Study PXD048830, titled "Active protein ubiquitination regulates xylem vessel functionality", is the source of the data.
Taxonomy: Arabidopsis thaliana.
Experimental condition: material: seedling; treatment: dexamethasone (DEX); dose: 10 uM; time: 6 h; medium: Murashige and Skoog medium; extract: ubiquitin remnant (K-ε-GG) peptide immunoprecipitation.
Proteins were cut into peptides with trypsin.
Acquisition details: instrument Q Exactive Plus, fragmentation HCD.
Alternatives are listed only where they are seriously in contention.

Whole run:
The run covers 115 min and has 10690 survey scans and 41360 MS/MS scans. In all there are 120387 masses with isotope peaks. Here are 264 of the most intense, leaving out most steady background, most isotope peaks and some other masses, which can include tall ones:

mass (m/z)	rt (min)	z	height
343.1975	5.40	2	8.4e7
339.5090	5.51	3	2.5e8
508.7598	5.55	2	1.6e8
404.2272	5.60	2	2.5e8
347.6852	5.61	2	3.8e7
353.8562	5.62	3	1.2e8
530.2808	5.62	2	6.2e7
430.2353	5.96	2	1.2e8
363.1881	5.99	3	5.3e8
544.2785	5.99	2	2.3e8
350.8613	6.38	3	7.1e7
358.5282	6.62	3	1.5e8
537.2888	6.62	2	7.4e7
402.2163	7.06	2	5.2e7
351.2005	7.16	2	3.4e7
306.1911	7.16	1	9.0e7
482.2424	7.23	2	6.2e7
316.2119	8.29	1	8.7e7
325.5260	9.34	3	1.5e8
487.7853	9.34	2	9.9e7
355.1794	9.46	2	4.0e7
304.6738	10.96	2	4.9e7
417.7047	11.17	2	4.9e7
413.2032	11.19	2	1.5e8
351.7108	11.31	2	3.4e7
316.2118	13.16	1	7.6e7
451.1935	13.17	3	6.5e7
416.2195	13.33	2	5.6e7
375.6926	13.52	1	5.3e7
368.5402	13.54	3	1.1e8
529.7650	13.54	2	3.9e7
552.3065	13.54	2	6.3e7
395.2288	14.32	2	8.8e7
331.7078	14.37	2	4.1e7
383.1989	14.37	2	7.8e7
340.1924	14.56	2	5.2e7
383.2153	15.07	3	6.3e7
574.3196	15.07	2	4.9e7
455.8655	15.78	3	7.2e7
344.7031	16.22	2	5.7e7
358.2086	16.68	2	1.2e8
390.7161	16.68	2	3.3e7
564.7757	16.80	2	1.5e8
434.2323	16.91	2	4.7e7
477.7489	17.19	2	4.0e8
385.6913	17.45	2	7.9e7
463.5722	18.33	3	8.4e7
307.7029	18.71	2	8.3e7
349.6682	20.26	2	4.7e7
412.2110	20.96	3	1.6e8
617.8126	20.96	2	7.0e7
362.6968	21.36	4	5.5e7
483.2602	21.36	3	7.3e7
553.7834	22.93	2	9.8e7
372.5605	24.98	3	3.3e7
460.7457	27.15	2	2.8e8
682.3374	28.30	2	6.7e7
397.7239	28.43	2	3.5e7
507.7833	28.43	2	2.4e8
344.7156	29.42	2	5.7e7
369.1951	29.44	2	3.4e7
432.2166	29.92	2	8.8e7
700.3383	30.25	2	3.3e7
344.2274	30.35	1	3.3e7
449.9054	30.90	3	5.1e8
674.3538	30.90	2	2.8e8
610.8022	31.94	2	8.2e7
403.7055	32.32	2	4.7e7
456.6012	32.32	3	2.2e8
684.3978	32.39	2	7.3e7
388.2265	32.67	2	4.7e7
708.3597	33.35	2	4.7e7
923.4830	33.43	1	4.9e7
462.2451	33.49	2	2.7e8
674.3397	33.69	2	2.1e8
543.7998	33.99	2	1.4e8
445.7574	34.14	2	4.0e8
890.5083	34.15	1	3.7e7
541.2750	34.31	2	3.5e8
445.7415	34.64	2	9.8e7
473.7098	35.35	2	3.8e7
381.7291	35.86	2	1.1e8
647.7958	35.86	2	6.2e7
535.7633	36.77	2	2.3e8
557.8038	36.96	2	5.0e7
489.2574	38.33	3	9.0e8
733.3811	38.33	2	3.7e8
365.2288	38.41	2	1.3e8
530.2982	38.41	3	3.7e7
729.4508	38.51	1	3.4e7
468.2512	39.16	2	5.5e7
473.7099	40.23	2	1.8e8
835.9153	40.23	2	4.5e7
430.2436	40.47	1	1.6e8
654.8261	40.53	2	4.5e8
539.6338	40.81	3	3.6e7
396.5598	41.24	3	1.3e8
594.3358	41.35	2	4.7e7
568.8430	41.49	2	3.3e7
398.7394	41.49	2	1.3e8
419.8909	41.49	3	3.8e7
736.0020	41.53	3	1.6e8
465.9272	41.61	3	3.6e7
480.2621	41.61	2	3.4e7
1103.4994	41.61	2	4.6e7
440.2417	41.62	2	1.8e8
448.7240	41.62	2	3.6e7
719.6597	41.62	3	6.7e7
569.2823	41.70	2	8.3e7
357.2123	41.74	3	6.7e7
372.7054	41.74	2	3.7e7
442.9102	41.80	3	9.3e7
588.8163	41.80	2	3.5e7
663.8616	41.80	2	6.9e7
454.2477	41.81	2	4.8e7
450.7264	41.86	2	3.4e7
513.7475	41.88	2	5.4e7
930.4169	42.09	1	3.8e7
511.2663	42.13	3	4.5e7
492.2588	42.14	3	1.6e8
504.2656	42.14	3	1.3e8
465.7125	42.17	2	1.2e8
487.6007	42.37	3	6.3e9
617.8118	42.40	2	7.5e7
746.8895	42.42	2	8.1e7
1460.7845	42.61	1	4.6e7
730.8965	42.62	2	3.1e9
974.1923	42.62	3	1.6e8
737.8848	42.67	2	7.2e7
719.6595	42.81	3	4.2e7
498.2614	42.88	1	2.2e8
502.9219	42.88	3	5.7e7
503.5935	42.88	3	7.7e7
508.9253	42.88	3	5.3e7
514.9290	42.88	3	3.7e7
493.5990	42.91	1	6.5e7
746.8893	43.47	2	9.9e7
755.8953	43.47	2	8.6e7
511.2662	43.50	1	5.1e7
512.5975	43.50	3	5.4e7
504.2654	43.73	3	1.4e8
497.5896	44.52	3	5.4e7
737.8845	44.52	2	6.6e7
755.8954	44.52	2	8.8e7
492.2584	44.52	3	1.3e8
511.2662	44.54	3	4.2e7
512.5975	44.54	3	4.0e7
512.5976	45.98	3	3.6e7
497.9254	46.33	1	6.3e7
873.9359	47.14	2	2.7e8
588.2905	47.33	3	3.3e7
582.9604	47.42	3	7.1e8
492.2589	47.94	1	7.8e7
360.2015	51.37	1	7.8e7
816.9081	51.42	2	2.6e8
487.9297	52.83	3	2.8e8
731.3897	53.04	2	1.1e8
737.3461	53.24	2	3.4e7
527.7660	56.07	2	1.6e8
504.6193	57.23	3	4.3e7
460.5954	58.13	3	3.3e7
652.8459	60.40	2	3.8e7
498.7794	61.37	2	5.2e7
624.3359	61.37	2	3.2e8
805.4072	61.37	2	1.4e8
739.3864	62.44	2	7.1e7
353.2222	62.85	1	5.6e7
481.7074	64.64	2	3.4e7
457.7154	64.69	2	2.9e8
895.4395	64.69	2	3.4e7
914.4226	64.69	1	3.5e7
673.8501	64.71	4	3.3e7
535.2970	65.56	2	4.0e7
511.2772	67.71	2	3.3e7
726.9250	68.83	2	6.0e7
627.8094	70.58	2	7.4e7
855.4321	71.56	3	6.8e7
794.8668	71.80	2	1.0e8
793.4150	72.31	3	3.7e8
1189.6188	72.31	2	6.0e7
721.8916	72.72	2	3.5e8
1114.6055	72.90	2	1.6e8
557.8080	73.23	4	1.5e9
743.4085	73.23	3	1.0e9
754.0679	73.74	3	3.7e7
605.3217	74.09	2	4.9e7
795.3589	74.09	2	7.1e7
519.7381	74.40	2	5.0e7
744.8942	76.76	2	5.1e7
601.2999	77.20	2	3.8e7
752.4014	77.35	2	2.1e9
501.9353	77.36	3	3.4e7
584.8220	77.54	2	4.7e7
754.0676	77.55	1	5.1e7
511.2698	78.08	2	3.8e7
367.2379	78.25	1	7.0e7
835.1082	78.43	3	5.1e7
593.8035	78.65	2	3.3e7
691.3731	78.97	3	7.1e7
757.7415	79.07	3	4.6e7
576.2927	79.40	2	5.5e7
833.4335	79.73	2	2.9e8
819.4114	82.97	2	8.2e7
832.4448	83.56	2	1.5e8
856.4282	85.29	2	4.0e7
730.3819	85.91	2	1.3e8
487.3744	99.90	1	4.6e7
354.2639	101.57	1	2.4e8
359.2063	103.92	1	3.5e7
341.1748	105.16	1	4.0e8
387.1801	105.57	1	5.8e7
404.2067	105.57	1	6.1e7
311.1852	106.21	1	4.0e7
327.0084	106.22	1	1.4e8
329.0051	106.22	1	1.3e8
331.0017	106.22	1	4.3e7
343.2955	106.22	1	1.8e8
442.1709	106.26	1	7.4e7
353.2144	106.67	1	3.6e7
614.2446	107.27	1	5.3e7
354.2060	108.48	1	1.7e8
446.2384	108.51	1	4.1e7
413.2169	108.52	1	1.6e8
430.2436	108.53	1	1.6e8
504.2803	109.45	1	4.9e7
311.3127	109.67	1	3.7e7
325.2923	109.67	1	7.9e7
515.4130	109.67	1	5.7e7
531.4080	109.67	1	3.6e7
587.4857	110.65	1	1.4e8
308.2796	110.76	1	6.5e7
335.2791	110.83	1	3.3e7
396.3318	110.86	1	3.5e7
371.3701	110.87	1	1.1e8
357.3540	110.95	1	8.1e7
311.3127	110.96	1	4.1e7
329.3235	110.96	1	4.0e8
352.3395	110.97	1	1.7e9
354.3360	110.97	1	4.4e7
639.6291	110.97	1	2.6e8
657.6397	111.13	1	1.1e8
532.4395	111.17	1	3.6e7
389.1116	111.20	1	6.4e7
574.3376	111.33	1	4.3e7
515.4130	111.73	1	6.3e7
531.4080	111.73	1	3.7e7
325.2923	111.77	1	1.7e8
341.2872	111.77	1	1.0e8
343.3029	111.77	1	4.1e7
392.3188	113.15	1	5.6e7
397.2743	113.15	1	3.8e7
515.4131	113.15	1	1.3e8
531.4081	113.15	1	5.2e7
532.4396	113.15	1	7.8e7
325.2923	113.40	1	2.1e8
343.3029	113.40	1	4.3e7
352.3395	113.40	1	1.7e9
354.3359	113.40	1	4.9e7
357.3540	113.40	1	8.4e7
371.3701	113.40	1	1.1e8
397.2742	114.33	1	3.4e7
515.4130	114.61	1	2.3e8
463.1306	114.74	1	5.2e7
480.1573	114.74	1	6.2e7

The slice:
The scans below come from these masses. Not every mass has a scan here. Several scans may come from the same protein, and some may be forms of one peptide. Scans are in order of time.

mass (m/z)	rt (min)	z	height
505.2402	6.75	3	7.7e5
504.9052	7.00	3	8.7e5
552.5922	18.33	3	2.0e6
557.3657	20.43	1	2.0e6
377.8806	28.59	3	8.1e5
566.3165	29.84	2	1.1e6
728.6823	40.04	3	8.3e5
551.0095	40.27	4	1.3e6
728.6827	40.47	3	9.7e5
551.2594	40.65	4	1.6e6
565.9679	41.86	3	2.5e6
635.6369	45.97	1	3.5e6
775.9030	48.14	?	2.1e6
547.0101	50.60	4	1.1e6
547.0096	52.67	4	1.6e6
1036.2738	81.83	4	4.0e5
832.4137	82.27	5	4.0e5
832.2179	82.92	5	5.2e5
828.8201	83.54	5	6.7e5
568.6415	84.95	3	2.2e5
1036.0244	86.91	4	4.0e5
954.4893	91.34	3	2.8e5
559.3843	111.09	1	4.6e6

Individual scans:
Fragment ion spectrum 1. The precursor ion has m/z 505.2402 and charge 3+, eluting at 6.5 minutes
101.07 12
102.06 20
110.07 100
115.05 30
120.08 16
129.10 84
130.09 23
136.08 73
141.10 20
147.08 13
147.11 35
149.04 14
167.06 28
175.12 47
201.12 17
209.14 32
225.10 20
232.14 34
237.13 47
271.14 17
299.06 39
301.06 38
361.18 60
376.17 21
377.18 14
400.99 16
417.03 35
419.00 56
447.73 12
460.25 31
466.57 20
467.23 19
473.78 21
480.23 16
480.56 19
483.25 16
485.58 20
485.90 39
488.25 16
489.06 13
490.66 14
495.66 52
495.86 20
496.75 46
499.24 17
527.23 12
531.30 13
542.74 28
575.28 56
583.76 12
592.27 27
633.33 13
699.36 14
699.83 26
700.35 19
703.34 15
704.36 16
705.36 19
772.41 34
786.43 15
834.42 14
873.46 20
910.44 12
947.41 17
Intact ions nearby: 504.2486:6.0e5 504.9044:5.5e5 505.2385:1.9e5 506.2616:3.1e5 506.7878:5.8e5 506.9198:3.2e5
Assigned peaks: 175.12 = y1, 232.14 = y2, 361.18 = y3, 460.25 = y4, 575.28 = y5, 703.34 = y6, 947.41 = y8, 542.74 = y9 2+, 592.27 = y10 2+, 527.23 = b8 2+, 583.76 = y10-NH3 2+, 101.07 = imm Q, 102.06 = imm E, 110.07 = imm H
Proposed peptide: SK[GG]VHDEQDVEGR with an M+1 precursor, 99%
Source protein: Major facilitator superfamily protein (MFS1, Q9SW40)

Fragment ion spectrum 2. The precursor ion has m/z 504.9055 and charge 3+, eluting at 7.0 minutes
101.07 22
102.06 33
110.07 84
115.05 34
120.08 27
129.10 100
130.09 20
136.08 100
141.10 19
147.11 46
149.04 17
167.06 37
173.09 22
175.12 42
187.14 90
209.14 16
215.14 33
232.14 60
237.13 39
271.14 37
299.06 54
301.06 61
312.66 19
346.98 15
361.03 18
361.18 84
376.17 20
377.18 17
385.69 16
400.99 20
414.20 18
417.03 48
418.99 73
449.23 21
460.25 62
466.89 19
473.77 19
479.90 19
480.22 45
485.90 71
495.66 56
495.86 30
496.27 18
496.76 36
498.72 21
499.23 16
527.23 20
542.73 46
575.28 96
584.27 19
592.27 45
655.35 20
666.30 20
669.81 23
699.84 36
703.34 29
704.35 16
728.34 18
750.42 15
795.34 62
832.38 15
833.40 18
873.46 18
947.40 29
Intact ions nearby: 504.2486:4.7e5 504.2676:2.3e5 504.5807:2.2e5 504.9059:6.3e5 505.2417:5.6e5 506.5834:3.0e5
Assigned peaks: 175.12 = y1, 232.14 = y2, 361.18 = y3, 460.25 = y4, 575.28 = y5, 703.34 = y6, 832.38 = y7, 947.40 = y8, 542.73 = y9 2+, 592.27 = y10 2+, 527.23 = b8 2+, 499.23 = prec-NH3 3+, 101.07 = imm Q, 102.06 = imm E, 110.07 = imm H
Proposed peptide: SK[GG]VHDEQDVEGR, 99%
Source protein: Major facilitator superfamily protein (MFS1, Q9SW40)

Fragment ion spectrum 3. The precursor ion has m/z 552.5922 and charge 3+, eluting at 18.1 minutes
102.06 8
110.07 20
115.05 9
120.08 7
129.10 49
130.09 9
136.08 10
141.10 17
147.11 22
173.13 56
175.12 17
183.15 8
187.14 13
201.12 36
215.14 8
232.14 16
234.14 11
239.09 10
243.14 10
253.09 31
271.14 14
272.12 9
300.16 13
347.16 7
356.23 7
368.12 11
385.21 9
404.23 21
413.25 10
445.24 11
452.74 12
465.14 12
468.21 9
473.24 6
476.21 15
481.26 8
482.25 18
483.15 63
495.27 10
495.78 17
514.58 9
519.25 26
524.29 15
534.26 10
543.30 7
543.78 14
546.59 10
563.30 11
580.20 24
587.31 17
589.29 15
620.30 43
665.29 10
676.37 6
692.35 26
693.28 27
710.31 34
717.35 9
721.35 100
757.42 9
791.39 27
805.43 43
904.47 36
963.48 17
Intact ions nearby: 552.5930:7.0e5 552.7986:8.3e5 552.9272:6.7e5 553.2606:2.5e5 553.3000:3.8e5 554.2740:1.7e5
Assigned peaks: 175.12 = y1, 404.23 = y3, 519.25 = y4, 620.30 = y5, 721.35 = y6, 963.48 = y7, 482.25 = y7 2+, 587.31 = y9 2+, 253.09 = b2, 368.12 = b3, 483.15 = b4, 580.20 = b5, 693.28 = b6, 468.21 = b7 2+, 473.24 = y7-H2O 2+, 465.14 = b4-H2O, 665.29 = a6, 546.59 = prec-H2O 3+, 445.24 = int K[GG]TT, 110.07 = imm H
Proposed peptide: DHDDPLK[GG]TTDQTR, 99%
Source protein: Sm-like protein LSM7 (LSM7, Q9SI54)

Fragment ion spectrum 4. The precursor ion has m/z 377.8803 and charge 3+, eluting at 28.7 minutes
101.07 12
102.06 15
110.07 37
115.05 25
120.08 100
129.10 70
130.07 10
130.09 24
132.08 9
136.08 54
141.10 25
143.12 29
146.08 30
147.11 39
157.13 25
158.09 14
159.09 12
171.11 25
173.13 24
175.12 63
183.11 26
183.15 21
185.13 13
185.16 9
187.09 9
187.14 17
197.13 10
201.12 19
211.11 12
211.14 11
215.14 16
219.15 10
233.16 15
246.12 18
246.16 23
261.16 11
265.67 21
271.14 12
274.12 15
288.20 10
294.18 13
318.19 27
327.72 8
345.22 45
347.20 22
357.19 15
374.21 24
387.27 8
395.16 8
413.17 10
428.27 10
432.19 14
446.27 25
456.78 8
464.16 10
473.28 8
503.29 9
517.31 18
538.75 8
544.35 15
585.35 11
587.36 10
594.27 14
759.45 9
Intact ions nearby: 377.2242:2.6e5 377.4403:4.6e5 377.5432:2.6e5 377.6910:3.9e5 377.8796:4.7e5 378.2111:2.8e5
Assigned peaks: 175.12 = y1, 347.20 = y3, 446.27 = y4, 517.31 = y5, 759.45 = y6, 274.12 = b2, 158.09 = y1-NH3, 246.12 = a2, 159.09 = imm W
Proposed peptide: SWVK[GG]AVATR, 98%
Source protein: Sucrose-phosphate synthase 1 (SPS1, Q94BT0)

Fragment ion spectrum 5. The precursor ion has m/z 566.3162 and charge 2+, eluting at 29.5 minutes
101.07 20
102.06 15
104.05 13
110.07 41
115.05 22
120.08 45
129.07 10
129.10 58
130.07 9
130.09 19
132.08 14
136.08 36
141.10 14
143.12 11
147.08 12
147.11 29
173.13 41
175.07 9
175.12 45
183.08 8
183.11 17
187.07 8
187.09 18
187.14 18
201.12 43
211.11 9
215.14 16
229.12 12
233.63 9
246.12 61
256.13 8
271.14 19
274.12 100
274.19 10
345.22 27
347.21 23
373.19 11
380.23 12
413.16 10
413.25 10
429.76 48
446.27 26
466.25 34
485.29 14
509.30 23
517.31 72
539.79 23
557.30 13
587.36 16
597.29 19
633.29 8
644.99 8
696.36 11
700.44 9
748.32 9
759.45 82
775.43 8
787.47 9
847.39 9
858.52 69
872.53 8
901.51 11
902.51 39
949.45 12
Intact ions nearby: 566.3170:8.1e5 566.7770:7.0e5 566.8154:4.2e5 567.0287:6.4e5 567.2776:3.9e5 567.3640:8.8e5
The same neutral mass as scan 4, at another charge. Recurring here: that scan's b2, y1, y3, y4, y5 and y6.
Assigned peaks: 175.12 = y1, 347.21 = y3, 446.27 = y4, 517.31 = y5, 759.45 = y6, 380.23 = y6 2+, 858.52 = y7, 429.76 = y7 2+, 274.12 = b2, 373.19 = b3, 246.12 = a2, 413.25 = int VK[GG]A
Proposed peptide: SWVK[GG]AVATR, 99%
Source protein: Sucrose-phosphate synthase 1 (SPS1, Q94BT0)

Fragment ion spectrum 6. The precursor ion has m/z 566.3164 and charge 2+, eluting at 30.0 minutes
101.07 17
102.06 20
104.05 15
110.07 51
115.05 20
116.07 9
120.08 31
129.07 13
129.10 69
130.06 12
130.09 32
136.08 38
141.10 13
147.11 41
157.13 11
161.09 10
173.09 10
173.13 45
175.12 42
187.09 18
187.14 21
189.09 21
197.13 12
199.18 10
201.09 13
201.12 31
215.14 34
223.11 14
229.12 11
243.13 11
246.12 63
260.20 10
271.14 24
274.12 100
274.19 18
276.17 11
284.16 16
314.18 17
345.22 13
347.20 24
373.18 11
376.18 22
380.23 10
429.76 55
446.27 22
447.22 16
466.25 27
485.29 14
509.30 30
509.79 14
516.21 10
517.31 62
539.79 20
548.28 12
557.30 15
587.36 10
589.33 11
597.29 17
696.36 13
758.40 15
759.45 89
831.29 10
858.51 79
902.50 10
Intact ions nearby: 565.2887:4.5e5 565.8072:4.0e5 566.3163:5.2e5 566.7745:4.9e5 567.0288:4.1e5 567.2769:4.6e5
Same precursor as scan 5. Shared peaks include scan 5's y1, y3, y4, y5, y6, y6 2+, y7 and y7 2+.
Assigned peaks: 175.12 = y1, 276.17 = y2, 347.20 = y3, 446.27 = y4, 517.31 = y5, 759.45 = y6, 380.23 = y6 2+, 858.51 = y7, 429.76 = y7 2+, 274.12 = b2, 373.18 = b3, 246.12 = a2, 557.30 = prec-H2O 2+
Proposed peptide: SWVK[GG]AVATR, 99%
Source protein: Sucrose-phosphate synthase 1 (SPS1, Q94BT0)

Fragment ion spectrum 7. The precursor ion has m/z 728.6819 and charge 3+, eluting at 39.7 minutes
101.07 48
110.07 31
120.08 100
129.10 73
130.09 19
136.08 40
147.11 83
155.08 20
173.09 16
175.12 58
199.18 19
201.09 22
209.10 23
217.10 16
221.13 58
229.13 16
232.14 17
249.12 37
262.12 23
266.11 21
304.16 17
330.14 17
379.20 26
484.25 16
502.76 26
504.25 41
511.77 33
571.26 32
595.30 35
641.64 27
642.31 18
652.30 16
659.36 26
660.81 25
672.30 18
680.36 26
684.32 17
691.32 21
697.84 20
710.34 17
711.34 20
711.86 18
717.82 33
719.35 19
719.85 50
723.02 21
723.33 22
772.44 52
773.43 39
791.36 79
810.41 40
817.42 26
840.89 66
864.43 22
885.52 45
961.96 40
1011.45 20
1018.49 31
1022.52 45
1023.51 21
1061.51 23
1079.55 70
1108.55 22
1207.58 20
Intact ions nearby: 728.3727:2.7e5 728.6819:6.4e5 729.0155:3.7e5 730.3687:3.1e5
Assigned peaks: 147.11 = y1, 379.20 = y3, 680.36 = y6, 817.42 = y7, 1018.49 = y9, 660.81 = y12 2+, 717.82 = y13 2+, 791.36 = y14 2+, 840.89 = y15 2+, 961.96 = y16 2+, 641.64 = y16 3+, 262.12 = b2, 504.25 = b3, 864.43 = b6, 129.10 = y1-H2O, 130.09 = y1-NH3, 652.30 = y12-NH3 2+, 110.07 = imm H, 120.08 = imm F
Proposed peptide: FNK[GG]VFNNGMSNHSTITMK, 99%
Source protein: Flavone 3'-O-methyltransferase 1 (OMT1, Q9FK25)

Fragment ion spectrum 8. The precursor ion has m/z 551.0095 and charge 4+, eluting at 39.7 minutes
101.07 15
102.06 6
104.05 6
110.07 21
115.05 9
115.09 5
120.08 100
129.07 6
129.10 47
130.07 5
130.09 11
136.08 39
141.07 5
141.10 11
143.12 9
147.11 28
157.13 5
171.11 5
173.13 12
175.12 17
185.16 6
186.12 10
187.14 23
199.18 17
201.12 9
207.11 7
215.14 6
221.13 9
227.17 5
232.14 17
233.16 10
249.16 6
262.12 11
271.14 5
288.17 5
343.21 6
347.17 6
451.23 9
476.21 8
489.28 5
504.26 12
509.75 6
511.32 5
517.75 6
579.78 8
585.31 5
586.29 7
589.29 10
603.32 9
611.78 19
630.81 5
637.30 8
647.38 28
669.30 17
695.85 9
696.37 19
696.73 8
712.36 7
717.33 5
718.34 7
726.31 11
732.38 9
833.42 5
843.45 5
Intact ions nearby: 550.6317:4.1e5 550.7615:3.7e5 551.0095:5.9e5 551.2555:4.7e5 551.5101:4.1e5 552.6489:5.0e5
Against scan 7, the neutral mass is about 16.99 Da heavier. Recurring here: that scan's b2, b3 and y1. Moved by the same mass, divided by the ion's charge: that scan's y12 2+ to 669.30, y13 2+ to 726.31.
Assigned peaks: 147.11 = y1, 509.75 = y9 2+, 611.78 = y11 2+, 669.30 = y12 2+, 726.31 = y13 2+, 262.12 = b2, 504.26 = b3, 603.32 = b4, 129.10 = y1-H2O, 130.09 = y1-NH3, 288.17 = y5-H2O 2+, 579.78 = y11-CH4SO 2+, 585.31 = b4-H2O, 586.29 = b4-NH3, 732.38 = b5-H2O, 476.21 = int VFNN[Deamidated], 489.28 = int K[GG]VF, 104.05 = imm M, 110.07 = imm H, 120.08 = imm F
Proposed peptide: FNK[GG]VFNN[Deamidated]GM[Oxidation]SNHSTITMK, 55%; or none of these, 45%
Source protein: Flavone 3'-O-methyltransferase 1 (OMT1, Q9FK25), if the peptide is right

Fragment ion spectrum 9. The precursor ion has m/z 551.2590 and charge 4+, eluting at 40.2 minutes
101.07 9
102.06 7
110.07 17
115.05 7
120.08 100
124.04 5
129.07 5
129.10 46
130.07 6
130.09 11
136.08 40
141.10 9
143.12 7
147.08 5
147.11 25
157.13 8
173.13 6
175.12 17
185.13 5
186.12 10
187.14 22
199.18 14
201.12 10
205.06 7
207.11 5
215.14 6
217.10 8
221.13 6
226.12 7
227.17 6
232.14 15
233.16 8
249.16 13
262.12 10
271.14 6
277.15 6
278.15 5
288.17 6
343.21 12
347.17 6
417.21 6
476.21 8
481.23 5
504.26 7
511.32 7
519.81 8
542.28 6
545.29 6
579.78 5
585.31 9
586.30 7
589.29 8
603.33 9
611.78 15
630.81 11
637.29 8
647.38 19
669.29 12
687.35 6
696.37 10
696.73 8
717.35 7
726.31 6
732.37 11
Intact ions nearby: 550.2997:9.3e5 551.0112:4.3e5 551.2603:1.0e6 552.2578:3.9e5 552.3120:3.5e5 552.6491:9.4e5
Assigned peaks: 147.11 = y1, 696.37 = y6, 417.21 = y7 2+, 611.78 = y11 2+, 669.29 = y12 2+, 726.31 = y13 2+, 262.12 = b2, 504.26 = b3, 603.33 = b4, 129.10 = y1-H2O, 130.09 = y1-NH3, 579.78 = y11-CH4SO 2+, 637.29 = y12-CH4SO 2+, 585.31 = b4-H2O, 732.37 = b5-H2O, 481.23 = b7-H2O 2+, 110.07 = imm H, 120.08 = imm F
Proposed peptide: FNK[GG]VFNN[Deamidated]GMSNHSTITM[Oxidation]K with an M+1 precursor, 60%; or none of these, 40%
Source protein: Flavone 3'-O-methyltransferase 1 (OMT1, Q9FK25), if the peptide is right

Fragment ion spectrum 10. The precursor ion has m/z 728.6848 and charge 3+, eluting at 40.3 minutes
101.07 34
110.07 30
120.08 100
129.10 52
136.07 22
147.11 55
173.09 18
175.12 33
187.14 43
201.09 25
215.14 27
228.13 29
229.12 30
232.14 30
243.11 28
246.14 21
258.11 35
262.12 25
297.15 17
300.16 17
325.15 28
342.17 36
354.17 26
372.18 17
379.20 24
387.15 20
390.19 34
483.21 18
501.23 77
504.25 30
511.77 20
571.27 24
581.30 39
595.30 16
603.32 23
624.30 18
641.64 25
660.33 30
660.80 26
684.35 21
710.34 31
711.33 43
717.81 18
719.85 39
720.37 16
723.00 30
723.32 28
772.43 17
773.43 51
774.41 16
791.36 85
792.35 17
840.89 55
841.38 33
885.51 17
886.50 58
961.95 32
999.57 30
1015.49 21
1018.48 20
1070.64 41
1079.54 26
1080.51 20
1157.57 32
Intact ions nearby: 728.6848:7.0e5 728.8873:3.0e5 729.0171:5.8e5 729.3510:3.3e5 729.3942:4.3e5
Same precursor as scan 7. The peaks in common include scan 7's y3, y9, y12 2+, y13 2+, y14 2+, y15 2+, y16 2+ and y16 3+.
Assigned peaks: 147.11 = y1, 379.20 = y3, 1018.48 = y9, 660.80 = y12 2+, 717.81 = y13 2+, 791.36 = y14 2+, 840.89 = y15 2+, 961.95 = y16 2+, 641.64 = y16 3+, 262.12 = b2, 504.25 = b3, 603.32 = b4, 129.10 = y1-H2O, 501.23 = y9-NH3 2+, 723.00 = prec-NH3 3+, 110.07 = imm H, 120.08 = imm F
Proposed peptide: FNK[GG]VFNNGMSNHSTITMK, 90%
Source protein: Flavone 3'-O-methyltransferase 1 (OMT1, Q9FK25)

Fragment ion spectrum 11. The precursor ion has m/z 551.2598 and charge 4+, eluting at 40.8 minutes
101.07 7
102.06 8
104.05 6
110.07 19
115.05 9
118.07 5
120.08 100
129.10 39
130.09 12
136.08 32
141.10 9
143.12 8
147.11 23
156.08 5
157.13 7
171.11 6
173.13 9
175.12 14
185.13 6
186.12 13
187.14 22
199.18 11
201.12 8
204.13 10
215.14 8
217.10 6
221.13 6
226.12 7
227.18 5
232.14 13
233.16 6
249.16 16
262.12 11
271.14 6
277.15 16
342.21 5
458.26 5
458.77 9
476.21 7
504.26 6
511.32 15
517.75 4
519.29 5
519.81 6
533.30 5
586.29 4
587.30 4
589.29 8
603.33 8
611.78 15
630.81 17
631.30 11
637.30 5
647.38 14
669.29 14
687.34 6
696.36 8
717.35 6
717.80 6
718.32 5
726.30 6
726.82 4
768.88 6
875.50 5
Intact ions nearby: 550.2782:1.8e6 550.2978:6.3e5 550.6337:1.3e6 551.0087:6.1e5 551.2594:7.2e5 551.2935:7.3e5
Assigned peaks: 147.11 = y1, 696.36 = y6, 517.75 = y9 2+, 611.78 = y11 2+, 669.29 = y12 2+, 262.12 = b2, 504.26 = b3, 603.33 = b4, 129.10 = y1-H2O, 130.09 = y1-NH3, 717.80 = y13-NH3 2+, 586.29 = b4-NH3, 104.05 = imm M, 110.07 = imm H, 120.08 = imm F, 587.30 = b4-NH3 isotope
Proposed peptide: FNK[GG]VFNN[Deamidated]GMSNHSTITM[Oxidation]K with an M+1 precursor, 65%; or none of these, 35%
Source protein: Flavone 3'-O-methyltransferase 1 (OMT1, Q9FK25), if the peptide is right

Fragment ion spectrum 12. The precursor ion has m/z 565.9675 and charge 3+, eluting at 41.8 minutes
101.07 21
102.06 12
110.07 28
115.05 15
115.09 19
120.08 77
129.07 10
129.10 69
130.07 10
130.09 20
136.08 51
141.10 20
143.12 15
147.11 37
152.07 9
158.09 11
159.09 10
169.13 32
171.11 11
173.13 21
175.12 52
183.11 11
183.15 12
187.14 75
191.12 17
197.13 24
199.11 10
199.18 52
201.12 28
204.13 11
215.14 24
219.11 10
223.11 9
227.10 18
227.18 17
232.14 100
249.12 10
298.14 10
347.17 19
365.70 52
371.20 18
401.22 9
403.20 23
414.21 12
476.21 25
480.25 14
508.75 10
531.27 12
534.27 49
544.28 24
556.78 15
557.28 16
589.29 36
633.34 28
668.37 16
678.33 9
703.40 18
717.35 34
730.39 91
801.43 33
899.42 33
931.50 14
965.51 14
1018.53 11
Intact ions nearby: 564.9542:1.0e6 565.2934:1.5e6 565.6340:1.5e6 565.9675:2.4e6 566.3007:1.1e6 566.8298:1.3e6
Assigned peaks: 175.12 = y1, 534.27 = y4, 633.34 = y5, 730.39 = y6, 365.70 = y6 2+, 801.43 = y7, 401.22 = y7 2+, 668.37 = b5, 965.51 = b8, 158.09 = y1-NH3, 183.15 = a2, 298.14 = int PEA, 102.06 = imm E
Proposed peptide: LPTK[GG]NPEAPVMLDR with an M+1 precursor, 90%
Source protein: Flavone 3'-O-methyltransferase 1 (OMT1, Q9FK25)

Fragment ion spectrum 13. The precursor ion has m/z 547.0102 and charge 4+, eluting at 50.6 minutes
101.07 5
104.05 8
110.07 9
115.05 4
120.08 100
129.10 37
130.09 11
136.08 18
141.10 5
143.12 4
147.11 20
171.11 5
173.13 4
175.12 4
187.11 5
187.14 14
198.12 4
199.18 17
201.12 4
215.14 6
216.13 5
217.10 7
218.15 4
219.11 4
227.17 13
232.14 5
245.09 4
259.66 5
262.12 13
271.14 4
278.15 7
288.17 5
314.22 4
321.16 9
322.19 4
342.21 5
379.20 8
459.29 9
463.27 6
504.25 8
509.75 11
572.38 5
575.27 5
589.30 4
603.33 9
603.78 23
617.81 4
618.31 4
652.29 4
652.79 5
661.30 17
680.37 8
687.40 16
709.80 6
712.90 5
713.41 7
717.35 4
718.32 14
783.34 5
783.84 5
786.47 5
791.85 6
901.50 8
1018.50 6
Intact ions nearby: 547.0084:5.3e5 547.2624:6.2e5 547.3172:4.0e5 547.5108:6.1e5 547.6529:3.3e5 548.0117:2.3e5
Relative to scan 10, this peptide measures about 0.98 Da heavier. Recurring here: that scan's b2, b3, b4, y1, y3 and y9. Shifted by that mass, divided by the ion's charge: that scan's y12 2+ to 661.30, y13 2+ to 718.32, y14 2+ to 791.85.
Assigned peaks: 147.11 = y1, 278.15 = y2, 379.20 = y3, 680.37 = y6, 1018.50 = y9, 509.75 = y9 2+, 575.27 = y10 2+, 603.78 = y11 2+, 661.30 = y12 2+, 718.32 = y13 2+, 791.85 = y14 2+, 262.12 = b2, 504.25 = b3, 603.33 = b4, 129.10 = y1-H2O, 130.09 = y1-NH3, 288.17 = y5-H2O 2+, 652.29 = y12-H2O 2+, 652.79 = y12-NH3 2+, 709.80 = y13-NH3 2+, 783.34 = y14-NH3 2+, 245.09 = b2-NH3, 187.14 = int TI-CO, 215.14 = int TI, 314.22 = int K[GG]V-CO, 342.21 = int K[GG]V, 104.05 = imm M, 110.07 = imm H, 120.08 = imm F, 783.84 = y14-NH3 2+ isotope
Proposed peptide: FNK[GG]VFNN[Deamidated]GMSNHSTITMK, 90%
Source protein: Flavone 3'-O-methyltransferase 1 (OMT1, Q9FK25)

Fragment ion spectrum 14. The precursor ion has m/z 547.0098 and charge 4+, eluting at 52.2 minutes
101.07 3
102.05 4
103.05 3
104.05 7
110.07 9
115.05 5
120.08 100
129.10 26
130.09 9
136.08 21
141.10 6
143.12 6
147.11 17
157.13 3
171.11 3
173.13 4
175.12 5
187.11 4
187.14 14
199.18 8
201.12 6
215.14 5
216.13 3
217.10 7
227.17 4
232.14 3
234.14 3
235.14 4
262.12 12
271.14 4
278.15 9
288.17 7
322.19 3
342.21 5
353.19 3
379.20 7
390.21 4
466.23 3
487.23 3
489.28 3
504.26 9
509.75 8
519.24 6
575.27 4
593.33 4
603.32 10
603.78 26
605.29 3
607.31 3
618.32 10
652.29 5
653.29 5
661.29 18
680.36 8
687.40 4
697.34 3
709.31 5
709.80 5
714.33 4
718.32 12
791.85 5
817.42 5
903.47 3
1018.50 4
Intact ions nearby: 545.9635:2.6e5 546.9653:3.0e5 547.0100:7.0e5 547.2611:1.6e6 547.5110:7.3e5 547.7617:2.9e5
The same precursor as scan 13, but 2 min later. Recurring here: scan 13's y6, y9, y9 2+, y10 2+, y11 2+, y12 2+, y13 2+ and y14 2+.
Assigned peaks: 147.11 = y1, 278.15 = y2, 379.20 = y3, 593.33 = y5, 680.36 = y6, 817.42 = y7, 466.23 = y8 2+, 1018.50 = y9, 509.75 = y9 2+, 575.27 = y10 2+, 603.78 = y11 2+, 661.29 = y12 2+, 718.32 = y13 2+, 791.85 = y14 2+, 262.12 = b2, 504.26 = b3, 603.32 = b4, 129.10 = y1-H2O, 130.09 = y1-NH3, 288.17 = y5-H2O 2+, 652.29 = y12-H2O 2+, 709.31 = y13-H2O 2+, 709.80 = y13-NH3 2+, 487.23 = b3-NH3, 187.14 = int TI-CO, 215.14 = int TI, 342.21 = int K[GG]V, 489.28 = int K[GG]VF, 104.05 = imm M, 110.07 = imm H, 120.08 = imm F
Proposed peptide: FNK[GG]VFNN[Deamidated]GMSNHSTITMK, 90%
Source protein: Flavone 3'-O-methyltransferase 1 (OMT1, Q9FK25)

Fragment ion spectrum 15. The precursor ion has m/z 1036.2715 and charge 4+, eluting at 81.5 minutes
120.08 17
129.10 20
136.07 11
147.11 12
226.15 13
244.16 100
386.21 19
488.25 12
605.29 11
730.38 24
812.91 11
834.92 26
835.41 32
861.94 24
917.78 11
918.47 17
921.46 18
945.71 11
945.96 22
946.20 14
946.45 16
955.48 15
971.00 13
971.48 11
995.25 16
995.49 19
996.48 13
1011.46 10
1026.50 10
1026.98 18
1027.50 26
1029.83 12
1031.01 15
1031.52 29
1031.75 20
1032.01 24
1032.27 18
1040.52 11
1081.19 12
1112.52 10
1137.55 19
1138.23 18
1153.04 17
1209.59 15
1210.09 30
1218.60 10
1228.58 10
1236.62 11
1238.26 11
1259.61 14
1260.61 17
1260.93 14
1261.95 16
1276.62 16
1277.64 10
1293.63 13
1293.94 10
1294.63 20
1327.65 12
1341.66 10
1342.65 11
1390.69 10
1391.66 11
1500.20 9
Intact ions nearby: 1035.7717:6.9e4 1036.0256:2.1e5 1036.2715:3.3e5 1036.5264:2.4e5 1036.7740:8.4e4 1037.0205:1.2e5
Assigned peaks: 147.11 = y1, 244.16 = y2, 834.92 = y16 2+, 995.49 = y19 2+, 1031.01 = y20 2+, 1153.04 = y22 2+, 1209.59 = y23 2+, 1327.65 = y25 2+, 917.78 = y26 3+, 955.48 = y27 3+, 1137.55 = y32 3+, 488.25 = b4, 730.38 = b5, 1276.62 = b10, 861.94 = b14 2+, 918.47 = b15 2+, 1040.52 = b17 2+, 1236.62 = b21 2+, 129.10 = y1-H2O, 226.15 = y2-H2O, 1259.61 = b10-NH3, 1032.01 = b17-NH3 2+, 1031.52 = prec-NH3 4+, 120.08 = imm F, 136.07 = imm Y, 835.41 = y16 2+ isotope, 1210.09 = y23 2+ isotope, 1260.61 = b10-NH3 isotope
Proposed peptide: YPNLK[GG]GINFDLPHVIEDAPSHPGIEHVGGDMFVSVPK with an M+2 precursor, 85%; or none of these, 15%
Source protein: Flavone 3'-O-methyltransferase 1 (OMT1, Q9FK25)

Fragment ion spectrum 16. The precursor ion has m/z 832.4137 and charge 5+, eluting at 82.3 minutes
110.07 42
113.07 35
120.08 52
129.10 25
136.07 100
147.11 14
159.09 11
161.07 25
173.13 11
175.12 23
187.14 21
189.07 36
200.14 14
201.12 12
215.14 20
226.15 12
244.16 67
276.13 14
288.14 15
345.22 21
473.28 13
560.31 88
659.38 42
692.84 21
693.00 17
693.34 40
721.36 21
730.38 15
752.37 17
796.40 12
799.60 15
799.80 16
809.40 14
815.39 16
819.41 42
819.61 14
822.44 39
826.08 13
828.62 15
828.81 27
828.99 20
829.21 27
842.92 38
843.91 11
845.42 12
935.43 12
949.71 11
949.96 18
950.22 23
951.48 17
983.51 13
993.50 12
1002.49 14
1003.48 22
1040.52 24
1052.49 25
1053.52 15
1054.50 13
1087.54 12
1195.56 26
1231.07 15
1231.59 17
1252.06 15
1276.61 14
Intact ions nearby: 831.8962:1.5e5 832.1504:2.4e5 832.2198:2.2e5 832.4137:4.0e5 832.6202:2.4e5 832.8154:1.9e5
Assigned peaks: 147.11 = y1, 244.16 = y2, 1052.49 = y10, 842.92 = y16 2+, 1003.48 = y19 2+, 693.00 = y20 3+, 730.38 = b5, 1276.61 = b10, 1040.52 = b17 2+, 1002.49 = b26 3+, 129.10 = y1-H2O, 226.15 = y2-H2O, 659.38 = y6-NH3, 828.62 = prec-NH3 5+, 110.07 = imm H, 120.08 = imm F, 136.07 = imm Y, 693.34 = y20 3+ isotope
Proposed peptide: YPNLK[GG]GINFDLPHVIEDAPSHPGIEHVGGDM[Oxidation]FVSVPK with an M+2 precursor, 55%; or YPNLK[GG]GIN[Deamidated]FDLPHVIEDAPSHPGIEHVGGDM[Oxidation]FVSVPK with an M+1 precursor, 25%; or YPN[Deamidated]LK[GG]GINFDLPHVIEDAPSHPGIEHVGGDM[Oxidation]FVSVPK with an M+1 precursor, 5%
The extra dalton could be deamidation or an isotope peak.
Source protein: Flavone 3'-O-methyltransferase 1 (OMT1, Q9FK25)

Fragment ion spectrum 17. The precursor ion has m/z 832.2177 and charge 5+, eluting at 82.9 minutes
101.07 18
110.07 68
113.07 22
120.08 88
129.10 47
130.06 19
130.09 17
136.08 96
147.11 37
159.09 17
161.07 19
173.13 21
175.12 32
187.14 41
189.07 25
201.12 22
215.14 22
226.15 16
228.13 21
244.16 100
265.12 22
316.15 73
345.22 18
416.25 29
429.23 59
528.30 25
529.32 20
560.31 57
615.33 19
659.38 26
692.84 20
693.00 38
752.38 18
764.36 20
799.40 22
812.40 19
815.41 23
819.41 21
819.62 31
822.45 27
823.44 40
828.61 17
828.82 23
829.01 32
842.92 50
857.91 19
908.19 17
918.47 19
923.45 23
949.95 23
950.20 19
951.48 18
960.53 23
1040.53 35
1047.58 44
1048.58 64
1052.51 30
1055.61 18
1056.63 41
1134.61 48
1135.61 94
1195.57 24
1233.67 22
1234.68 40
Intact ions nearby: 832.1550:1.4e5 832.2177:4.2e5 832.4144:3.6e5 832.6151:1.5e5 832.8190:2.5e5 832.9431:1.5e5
Assigned peaks: 147.11 = y1, 244.16 = y2, 823.44 = y7, 1052.51 = y10, 842.92 = y16 2+, 693.00 = y20 3+, 799.40 = y36 5+, 812.40 = b13 2+, 1040.53 = b17 2+, 129.10 = y1-H2O, 130.09 = y1-NH3, 226.15 = y2-H2O, 659.38 = y6-NH3, 828.61 = prec-NH3 5+, 110.07 = imm H, 120.08 = imm F, 136.08 = imm Y, 828.82 = prec-NH3 5+ isotope
Proposed peptide: YPNLK[GG]GINFDLPHVIEDAPSHPGIEHVGGDM[Oxidation]FVSVPK with an M+1 precursor, 55%; or none of these, 45%
Source protein: Flavone 3'-O-methyltransferase 1 (OMT1, Q9FK25), if the peptide is right

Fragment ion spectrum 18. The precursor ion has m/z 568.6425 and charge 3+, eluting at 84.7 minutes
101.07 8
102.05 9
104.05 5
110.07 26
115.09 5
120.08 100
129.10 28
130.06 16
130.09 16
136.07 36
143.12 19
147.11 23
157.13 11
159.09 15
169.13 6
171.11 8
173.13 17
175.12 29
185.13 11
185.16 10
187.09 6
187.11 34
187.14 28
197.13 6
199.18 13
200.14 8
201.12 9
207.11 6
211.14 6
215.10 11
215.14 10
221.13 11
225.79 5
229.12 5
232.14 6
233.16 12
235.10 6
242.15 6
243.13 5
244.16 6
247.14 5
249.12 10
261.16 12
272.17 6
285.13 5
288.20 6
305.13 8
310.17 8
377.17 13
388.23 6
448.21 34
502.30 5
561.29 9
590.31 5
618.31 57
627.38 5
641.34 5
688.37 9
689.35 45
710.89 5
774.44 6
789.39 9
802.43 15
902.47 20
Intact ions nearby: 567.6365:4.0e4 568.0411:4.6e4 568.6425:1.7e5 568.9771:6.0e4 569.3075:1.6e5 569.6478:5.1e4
Assigned peaks: 175.12 = y1, 377.17 = y3, 448.21 = y4, 561.29 = y5, 618.31 = y6, 689.35 = y7, 802.43 = y8, 215.10 = b2, 789.39 = b7, 902.47 = b8, 249.12 = b4-NH3 2+, 187.11 = a2, 143.12 = int GI-CO, 157.13 = int LA-CO, 171.11 = int GI, 185.13 = int LA, 242.15 = int LAG, 120.08 = imm F
Proposed peptide: DVGK[GG]AFGILAGLASDR, 99%
Source protein: Major facilitator superfamily protein (MFS1, Q9SW40)

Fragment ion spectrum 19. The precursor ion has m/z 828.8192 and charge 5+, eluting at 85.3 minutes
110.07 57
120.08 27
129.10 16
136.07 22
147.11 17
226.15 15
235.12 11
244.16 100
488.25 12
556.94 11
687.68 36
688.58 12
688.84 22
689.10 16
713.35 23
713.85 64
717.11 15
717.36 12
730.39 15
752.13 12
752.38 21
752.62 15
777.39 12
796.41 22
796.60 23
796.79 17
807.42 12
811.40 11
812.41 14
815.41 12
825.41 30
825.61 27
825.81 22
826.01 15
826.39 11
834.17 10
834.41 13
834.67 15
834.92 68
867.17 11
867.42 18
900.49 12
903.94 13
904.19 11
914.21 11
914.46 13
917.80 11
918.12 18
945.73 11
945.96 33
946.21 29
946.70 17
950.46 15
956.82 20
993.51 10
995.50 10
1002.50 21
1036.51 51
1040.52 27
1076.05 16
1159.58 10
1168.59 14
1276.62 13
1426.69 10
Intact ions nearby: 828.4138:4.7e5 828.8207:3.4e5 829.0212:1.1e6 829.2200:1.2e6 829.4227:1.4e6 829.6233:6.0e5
Assigned peaks: 147.11 = y1, 244.16 = y2, 1036.51 = y10, 834.92 = y16 2+, 556.94 = y16 3+, 995.50 = y19 2+, 687.68 = y20 3+, 917.80 = y26 3+, 488.25 = b4, 730.39 = b5, 900.49 = b7, 1276.62 = b10, 812.41 = b13 2+, 1040.52 = b17 2+, 1076.05 = b18 2+, 956.82 = b25 3+, 1002.50 = b26 3+, 129.10 = y1-H2O, 226.15 = y2-H2O, 777.39 = y15-H2O 2+, 713.35 = b5-NH3, 1159.58 = b20-NH3 2+, 825.41 = prec-NH3 5+, 235.12 = int PH, 110.07 = imm H, 120.08 = imm F, 136.07 = imm Y, 825.61 = prec-NH3 5+ isotope, 825.81 = prec-NH3 5+ 2nd isotope, 826.01 = prec-NH3 5+ 3rd isotope
Proposed peptide: YPNLK[GG]GINFDLPHVIEDAPSHPGIEHVGGDMFVSVPK, 90%
Source protein: Flavone 3'-O-methyltransferase 1 (OMT1, Q9FK25)

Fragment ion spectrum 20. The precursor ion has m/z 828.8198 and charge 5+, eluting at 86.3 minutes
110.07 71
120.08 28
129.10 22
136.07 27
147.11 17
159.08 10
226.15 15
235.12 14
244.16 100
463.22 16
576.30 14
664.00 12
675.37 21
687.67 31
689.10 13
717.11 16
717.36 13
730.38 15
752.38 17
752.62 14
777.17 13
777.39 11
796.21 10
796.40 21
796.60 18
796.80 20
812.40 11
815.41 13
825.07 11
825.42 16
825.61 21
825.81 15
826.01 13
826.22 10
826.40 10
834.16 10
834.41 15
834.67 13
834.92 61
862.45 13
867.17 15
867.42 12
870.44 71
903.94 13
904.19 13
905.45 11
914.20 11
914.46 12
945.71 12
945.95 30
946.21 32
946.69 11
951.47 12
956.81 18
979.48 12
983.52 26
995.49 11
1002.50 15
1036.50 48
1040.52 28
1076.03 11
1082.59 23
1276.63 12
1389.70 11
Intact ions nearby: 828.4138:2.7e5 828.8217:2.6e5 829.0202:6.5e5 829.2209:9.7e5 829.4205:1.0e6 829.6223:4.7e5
The same precursor as scan 19. The peaks in common include that scan's b25 3+, b26 3+, y1, y2, y10, y16 2+, y19 2+ and y20 3+.
Assigned peaks: 147.11 = y1, 244.16 = y2, 979.48 = y9, 1036.50 = y10, 834.92 = y16 2+, 995.49 = y19 2+, 664.00 = y19 3+, 687.67 = y20 3+, 730.38 = b5, 1276.63 = b10, 1389.70 = b11, 812.40 = b13 2+, 1040.52 = b17 2+, 1076.03 = b18 2+, 956.81 = b25 3+, 1002.50 = b26 3+, 129.10 = y1-H2O, 226.15 = y2-H2O, 905.45 = y8-NH3, 777.39 = y15-H2O 2+, 826.40 = y16-NH3 2+, 825.42 = prec-NH3 5+, 235.12 = int PH, 110.07 = imm H, 120.08 = imm F, 136.07 = imm Y
Proposed peptide: YPNLK[GG]GINFDLPHVIEDAPSHPGIEHVGGDMFVSVPK, 90%
Source protein: Flavone 3'-O-methyltransferase 1 (OMT1, Q9FK25)

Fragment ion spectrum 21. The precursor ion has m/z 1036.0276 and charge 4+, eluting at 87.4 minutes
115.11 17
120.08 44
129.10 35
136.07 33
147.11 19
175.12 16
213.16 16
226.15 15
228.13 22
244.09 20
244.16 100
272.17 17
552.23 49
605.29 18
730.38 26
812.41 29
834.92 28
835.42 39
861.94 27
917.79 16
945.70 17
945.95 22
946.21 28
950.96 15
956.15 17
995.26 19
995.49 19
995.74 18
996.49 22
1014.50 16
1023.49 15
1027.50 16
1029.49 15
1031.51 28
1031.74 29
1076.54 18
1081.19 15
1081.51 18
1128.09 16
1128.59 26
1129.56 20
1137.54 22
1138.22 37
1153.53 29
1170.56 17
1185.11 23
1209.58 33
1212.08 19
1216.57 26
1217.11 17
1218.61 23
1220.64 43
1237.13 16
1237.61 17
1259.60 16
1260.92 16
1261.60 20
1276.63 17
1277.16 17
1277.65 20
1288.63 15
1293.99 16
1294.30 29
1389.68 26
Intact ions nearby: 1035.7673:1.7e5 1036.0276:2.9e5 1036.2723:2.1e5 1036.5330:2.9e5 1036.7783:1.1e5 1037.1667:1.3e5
Assigned peaks: 147.11 = y1, 244.16 = y2, 834.92 = y16 2+, 995.49 = y19 2+, 1209.58 = y23 2+, 917.79 = y26 3+, 1137.54 = y32 3+, 1293.99 = y35 3+, 730.38 = b5, 1276.63 = b10, 812.41 = b13 2+, 861.94 = b14 2+, 1237.61 = b33 3+, 129.10 = y1-H2O, 226.15 = y2-H2O, 1259.60 = b10-NH3, 1031.51 = prec-NH3 4+, 120.08 = imm F, 136.07 = imm Y, 835.42 = y16 2+ isotope
Proposed peptide: YPNLK[GG]GINFDLPHVIEDAPSHPGIEHVGGDMFVSVPK with an M+1 precursor, 90%
Source protein: Flavone 3'-O-methyltransferase 1 (OMT1, Q9FK25)

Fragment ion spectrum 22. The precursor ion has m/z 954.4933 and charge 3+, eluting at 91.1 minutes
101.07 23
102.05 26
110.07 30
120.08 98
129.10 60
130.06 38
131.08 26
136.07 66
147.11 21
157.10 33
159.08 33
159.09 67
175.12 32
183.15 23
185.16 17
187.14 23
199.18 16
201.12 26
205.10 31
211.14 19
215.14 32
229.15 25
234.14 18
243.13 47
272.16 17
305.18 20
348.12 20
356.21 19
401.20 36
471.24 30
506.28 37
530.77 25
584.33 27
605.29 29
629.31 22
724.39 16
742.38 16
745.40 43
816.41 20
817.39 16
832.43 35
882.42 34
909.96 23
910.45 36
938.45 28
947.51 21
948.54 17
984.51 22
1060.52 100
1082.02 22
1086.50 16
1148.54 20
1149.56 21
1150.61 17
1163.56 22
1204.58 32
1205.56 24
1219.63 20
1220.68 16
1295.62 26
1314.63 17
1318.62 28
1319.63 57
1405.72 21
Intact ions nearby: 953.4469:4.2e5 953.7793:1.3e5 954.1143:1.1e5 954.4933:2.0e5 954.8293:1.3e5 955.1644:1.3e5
Assigned peaks: 147.11 = y1, 234.14 = y2, 305.18 = y3, 745.40 = y7, 832.43 = y8, 1060.52 = y10, 530.77 = y10 2+, 1204.58 = y12, 1318.62 = y13, 816.41 = y15 2+, 938.45 = y17 2+, 159.08 = b2, 272.16 = b3, 401.20 = b4, 629.31 = b6, 742.38 = b7, 984.51 = b9, 129.10 = y1-H2O, 201.12 = y4-NH3 2+, 724.39 = b7-H2O, 1148.54 = b21-NH3 2+, 131.08 = a2, 356.21 = int LEL, 471.24 = int LELD, 102.05 = imm E, 1319.63 = y13 isotope
Proposed peptide: SALELDLLEIMAK[GG]NGSPMSPTEIASK with an M+2 precursor, 98%
Source protein: Flavone 3'-O-methyltransferase 1 (OMT1, Q9FK25)

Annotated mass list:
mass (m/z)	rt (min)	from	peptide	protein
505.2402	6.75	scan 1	SK[GG]VHDEQDVEGR with an M+1 precursor	MFS1
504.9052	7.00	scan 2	SK[GG]VHDEQDVEGR	MFS1
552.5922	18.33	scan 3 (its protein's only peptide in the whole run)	DHDDPLK[GG]TTDQTR	LSM7 (rests on one peptide)
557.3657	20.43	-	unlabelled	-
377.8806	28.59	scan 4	SWVK[GG]AVATR	SPS1
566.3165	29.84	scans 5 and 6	SWVK[GG]AVATR	SPS1
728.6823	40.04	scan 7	FNK[GG]VFNNGMSNHSTITMK	OMT1
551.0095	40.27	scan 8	FNK[GG]VFNN[Deamidated]GM[Oxidation]SNHSTITMK (uncertain)	OMT1, if the peptide is right
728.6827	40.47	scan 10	FNK[GG]VFNNGMSNHSTITMK	OMT1
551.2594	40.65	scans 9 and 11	FNK[GG]VFNN[Deamidated]GMSNHSTITM[Oxidation]K with an M+1 precursor (uncertain)	OMT1, if the peptide is right
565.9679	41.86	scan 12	LPTK[GG]NPEAPVMLDR with an M+1 precursor	OMT1
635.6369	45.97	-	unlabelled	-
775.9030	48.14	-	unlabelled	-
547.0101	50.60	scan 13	FNK[GG]VFNN[Deamidated]GMSNHSTITMK	OMT1
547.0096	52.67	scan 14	FNK[GG]VFNN[Deamidated]GMSNHSTITMK	OMT1
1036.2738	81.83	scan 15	YPNLK[GG]GINFDLPHVIEDAPSHPGIEHVGGDMFVSVPK with an M+2 precursor	OMT1
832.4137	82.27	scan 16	YPNLK[GG]GINFDLPHVIEDAPSHPGIEHVGGDM[Oxidation]FVSVPK with an M+2 precursor (uncertain)	OMT1
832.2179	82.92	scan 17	YPNLK[GG]GINFDLPHVIEDAPSHPGIEHVGGDM[Oxidation]FVSVPK with an M+1 precursor (uncertain)	OMT1, if the peptide is right
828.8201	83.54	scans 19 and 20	YPNLK[GG]GINFDLPHVIEDAPSHPGIEHVGGDMFVSVPK	OMT1
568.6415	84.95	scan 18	DVGK[GG]AFGILAGLASDR	MFS1
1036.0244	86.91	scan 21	YPNLK[GG]GINFDLPHVIEDAPSHPGIEHVGGDMFVSVPK with an M+1 precursor	OMT1
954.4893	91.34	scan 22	SALELDLLEIMAK[GG]NGSPMSPTEIASK with an M+2 precursor	OMT1
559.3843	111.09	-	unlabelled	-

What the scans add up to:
- Scans 1, 2 and 18: 2 peptides of Major facilitator superfamily protein (MFS1, Q9SW40). These scans cover residues 62-77 and 268-279 of its 567 residues.
- Scans 7, 10, 12, 13, 14, 15, 16, 19, 20, 21 and 22: 4 peptides of Flavone 3'-O-methyltransferase 1 (OMT1, Q9FK25). These scans cover residues 38-77, 170-187 and 220-256 of its 363 residues. Scans 8, 9, 11 and 17 may belong here too.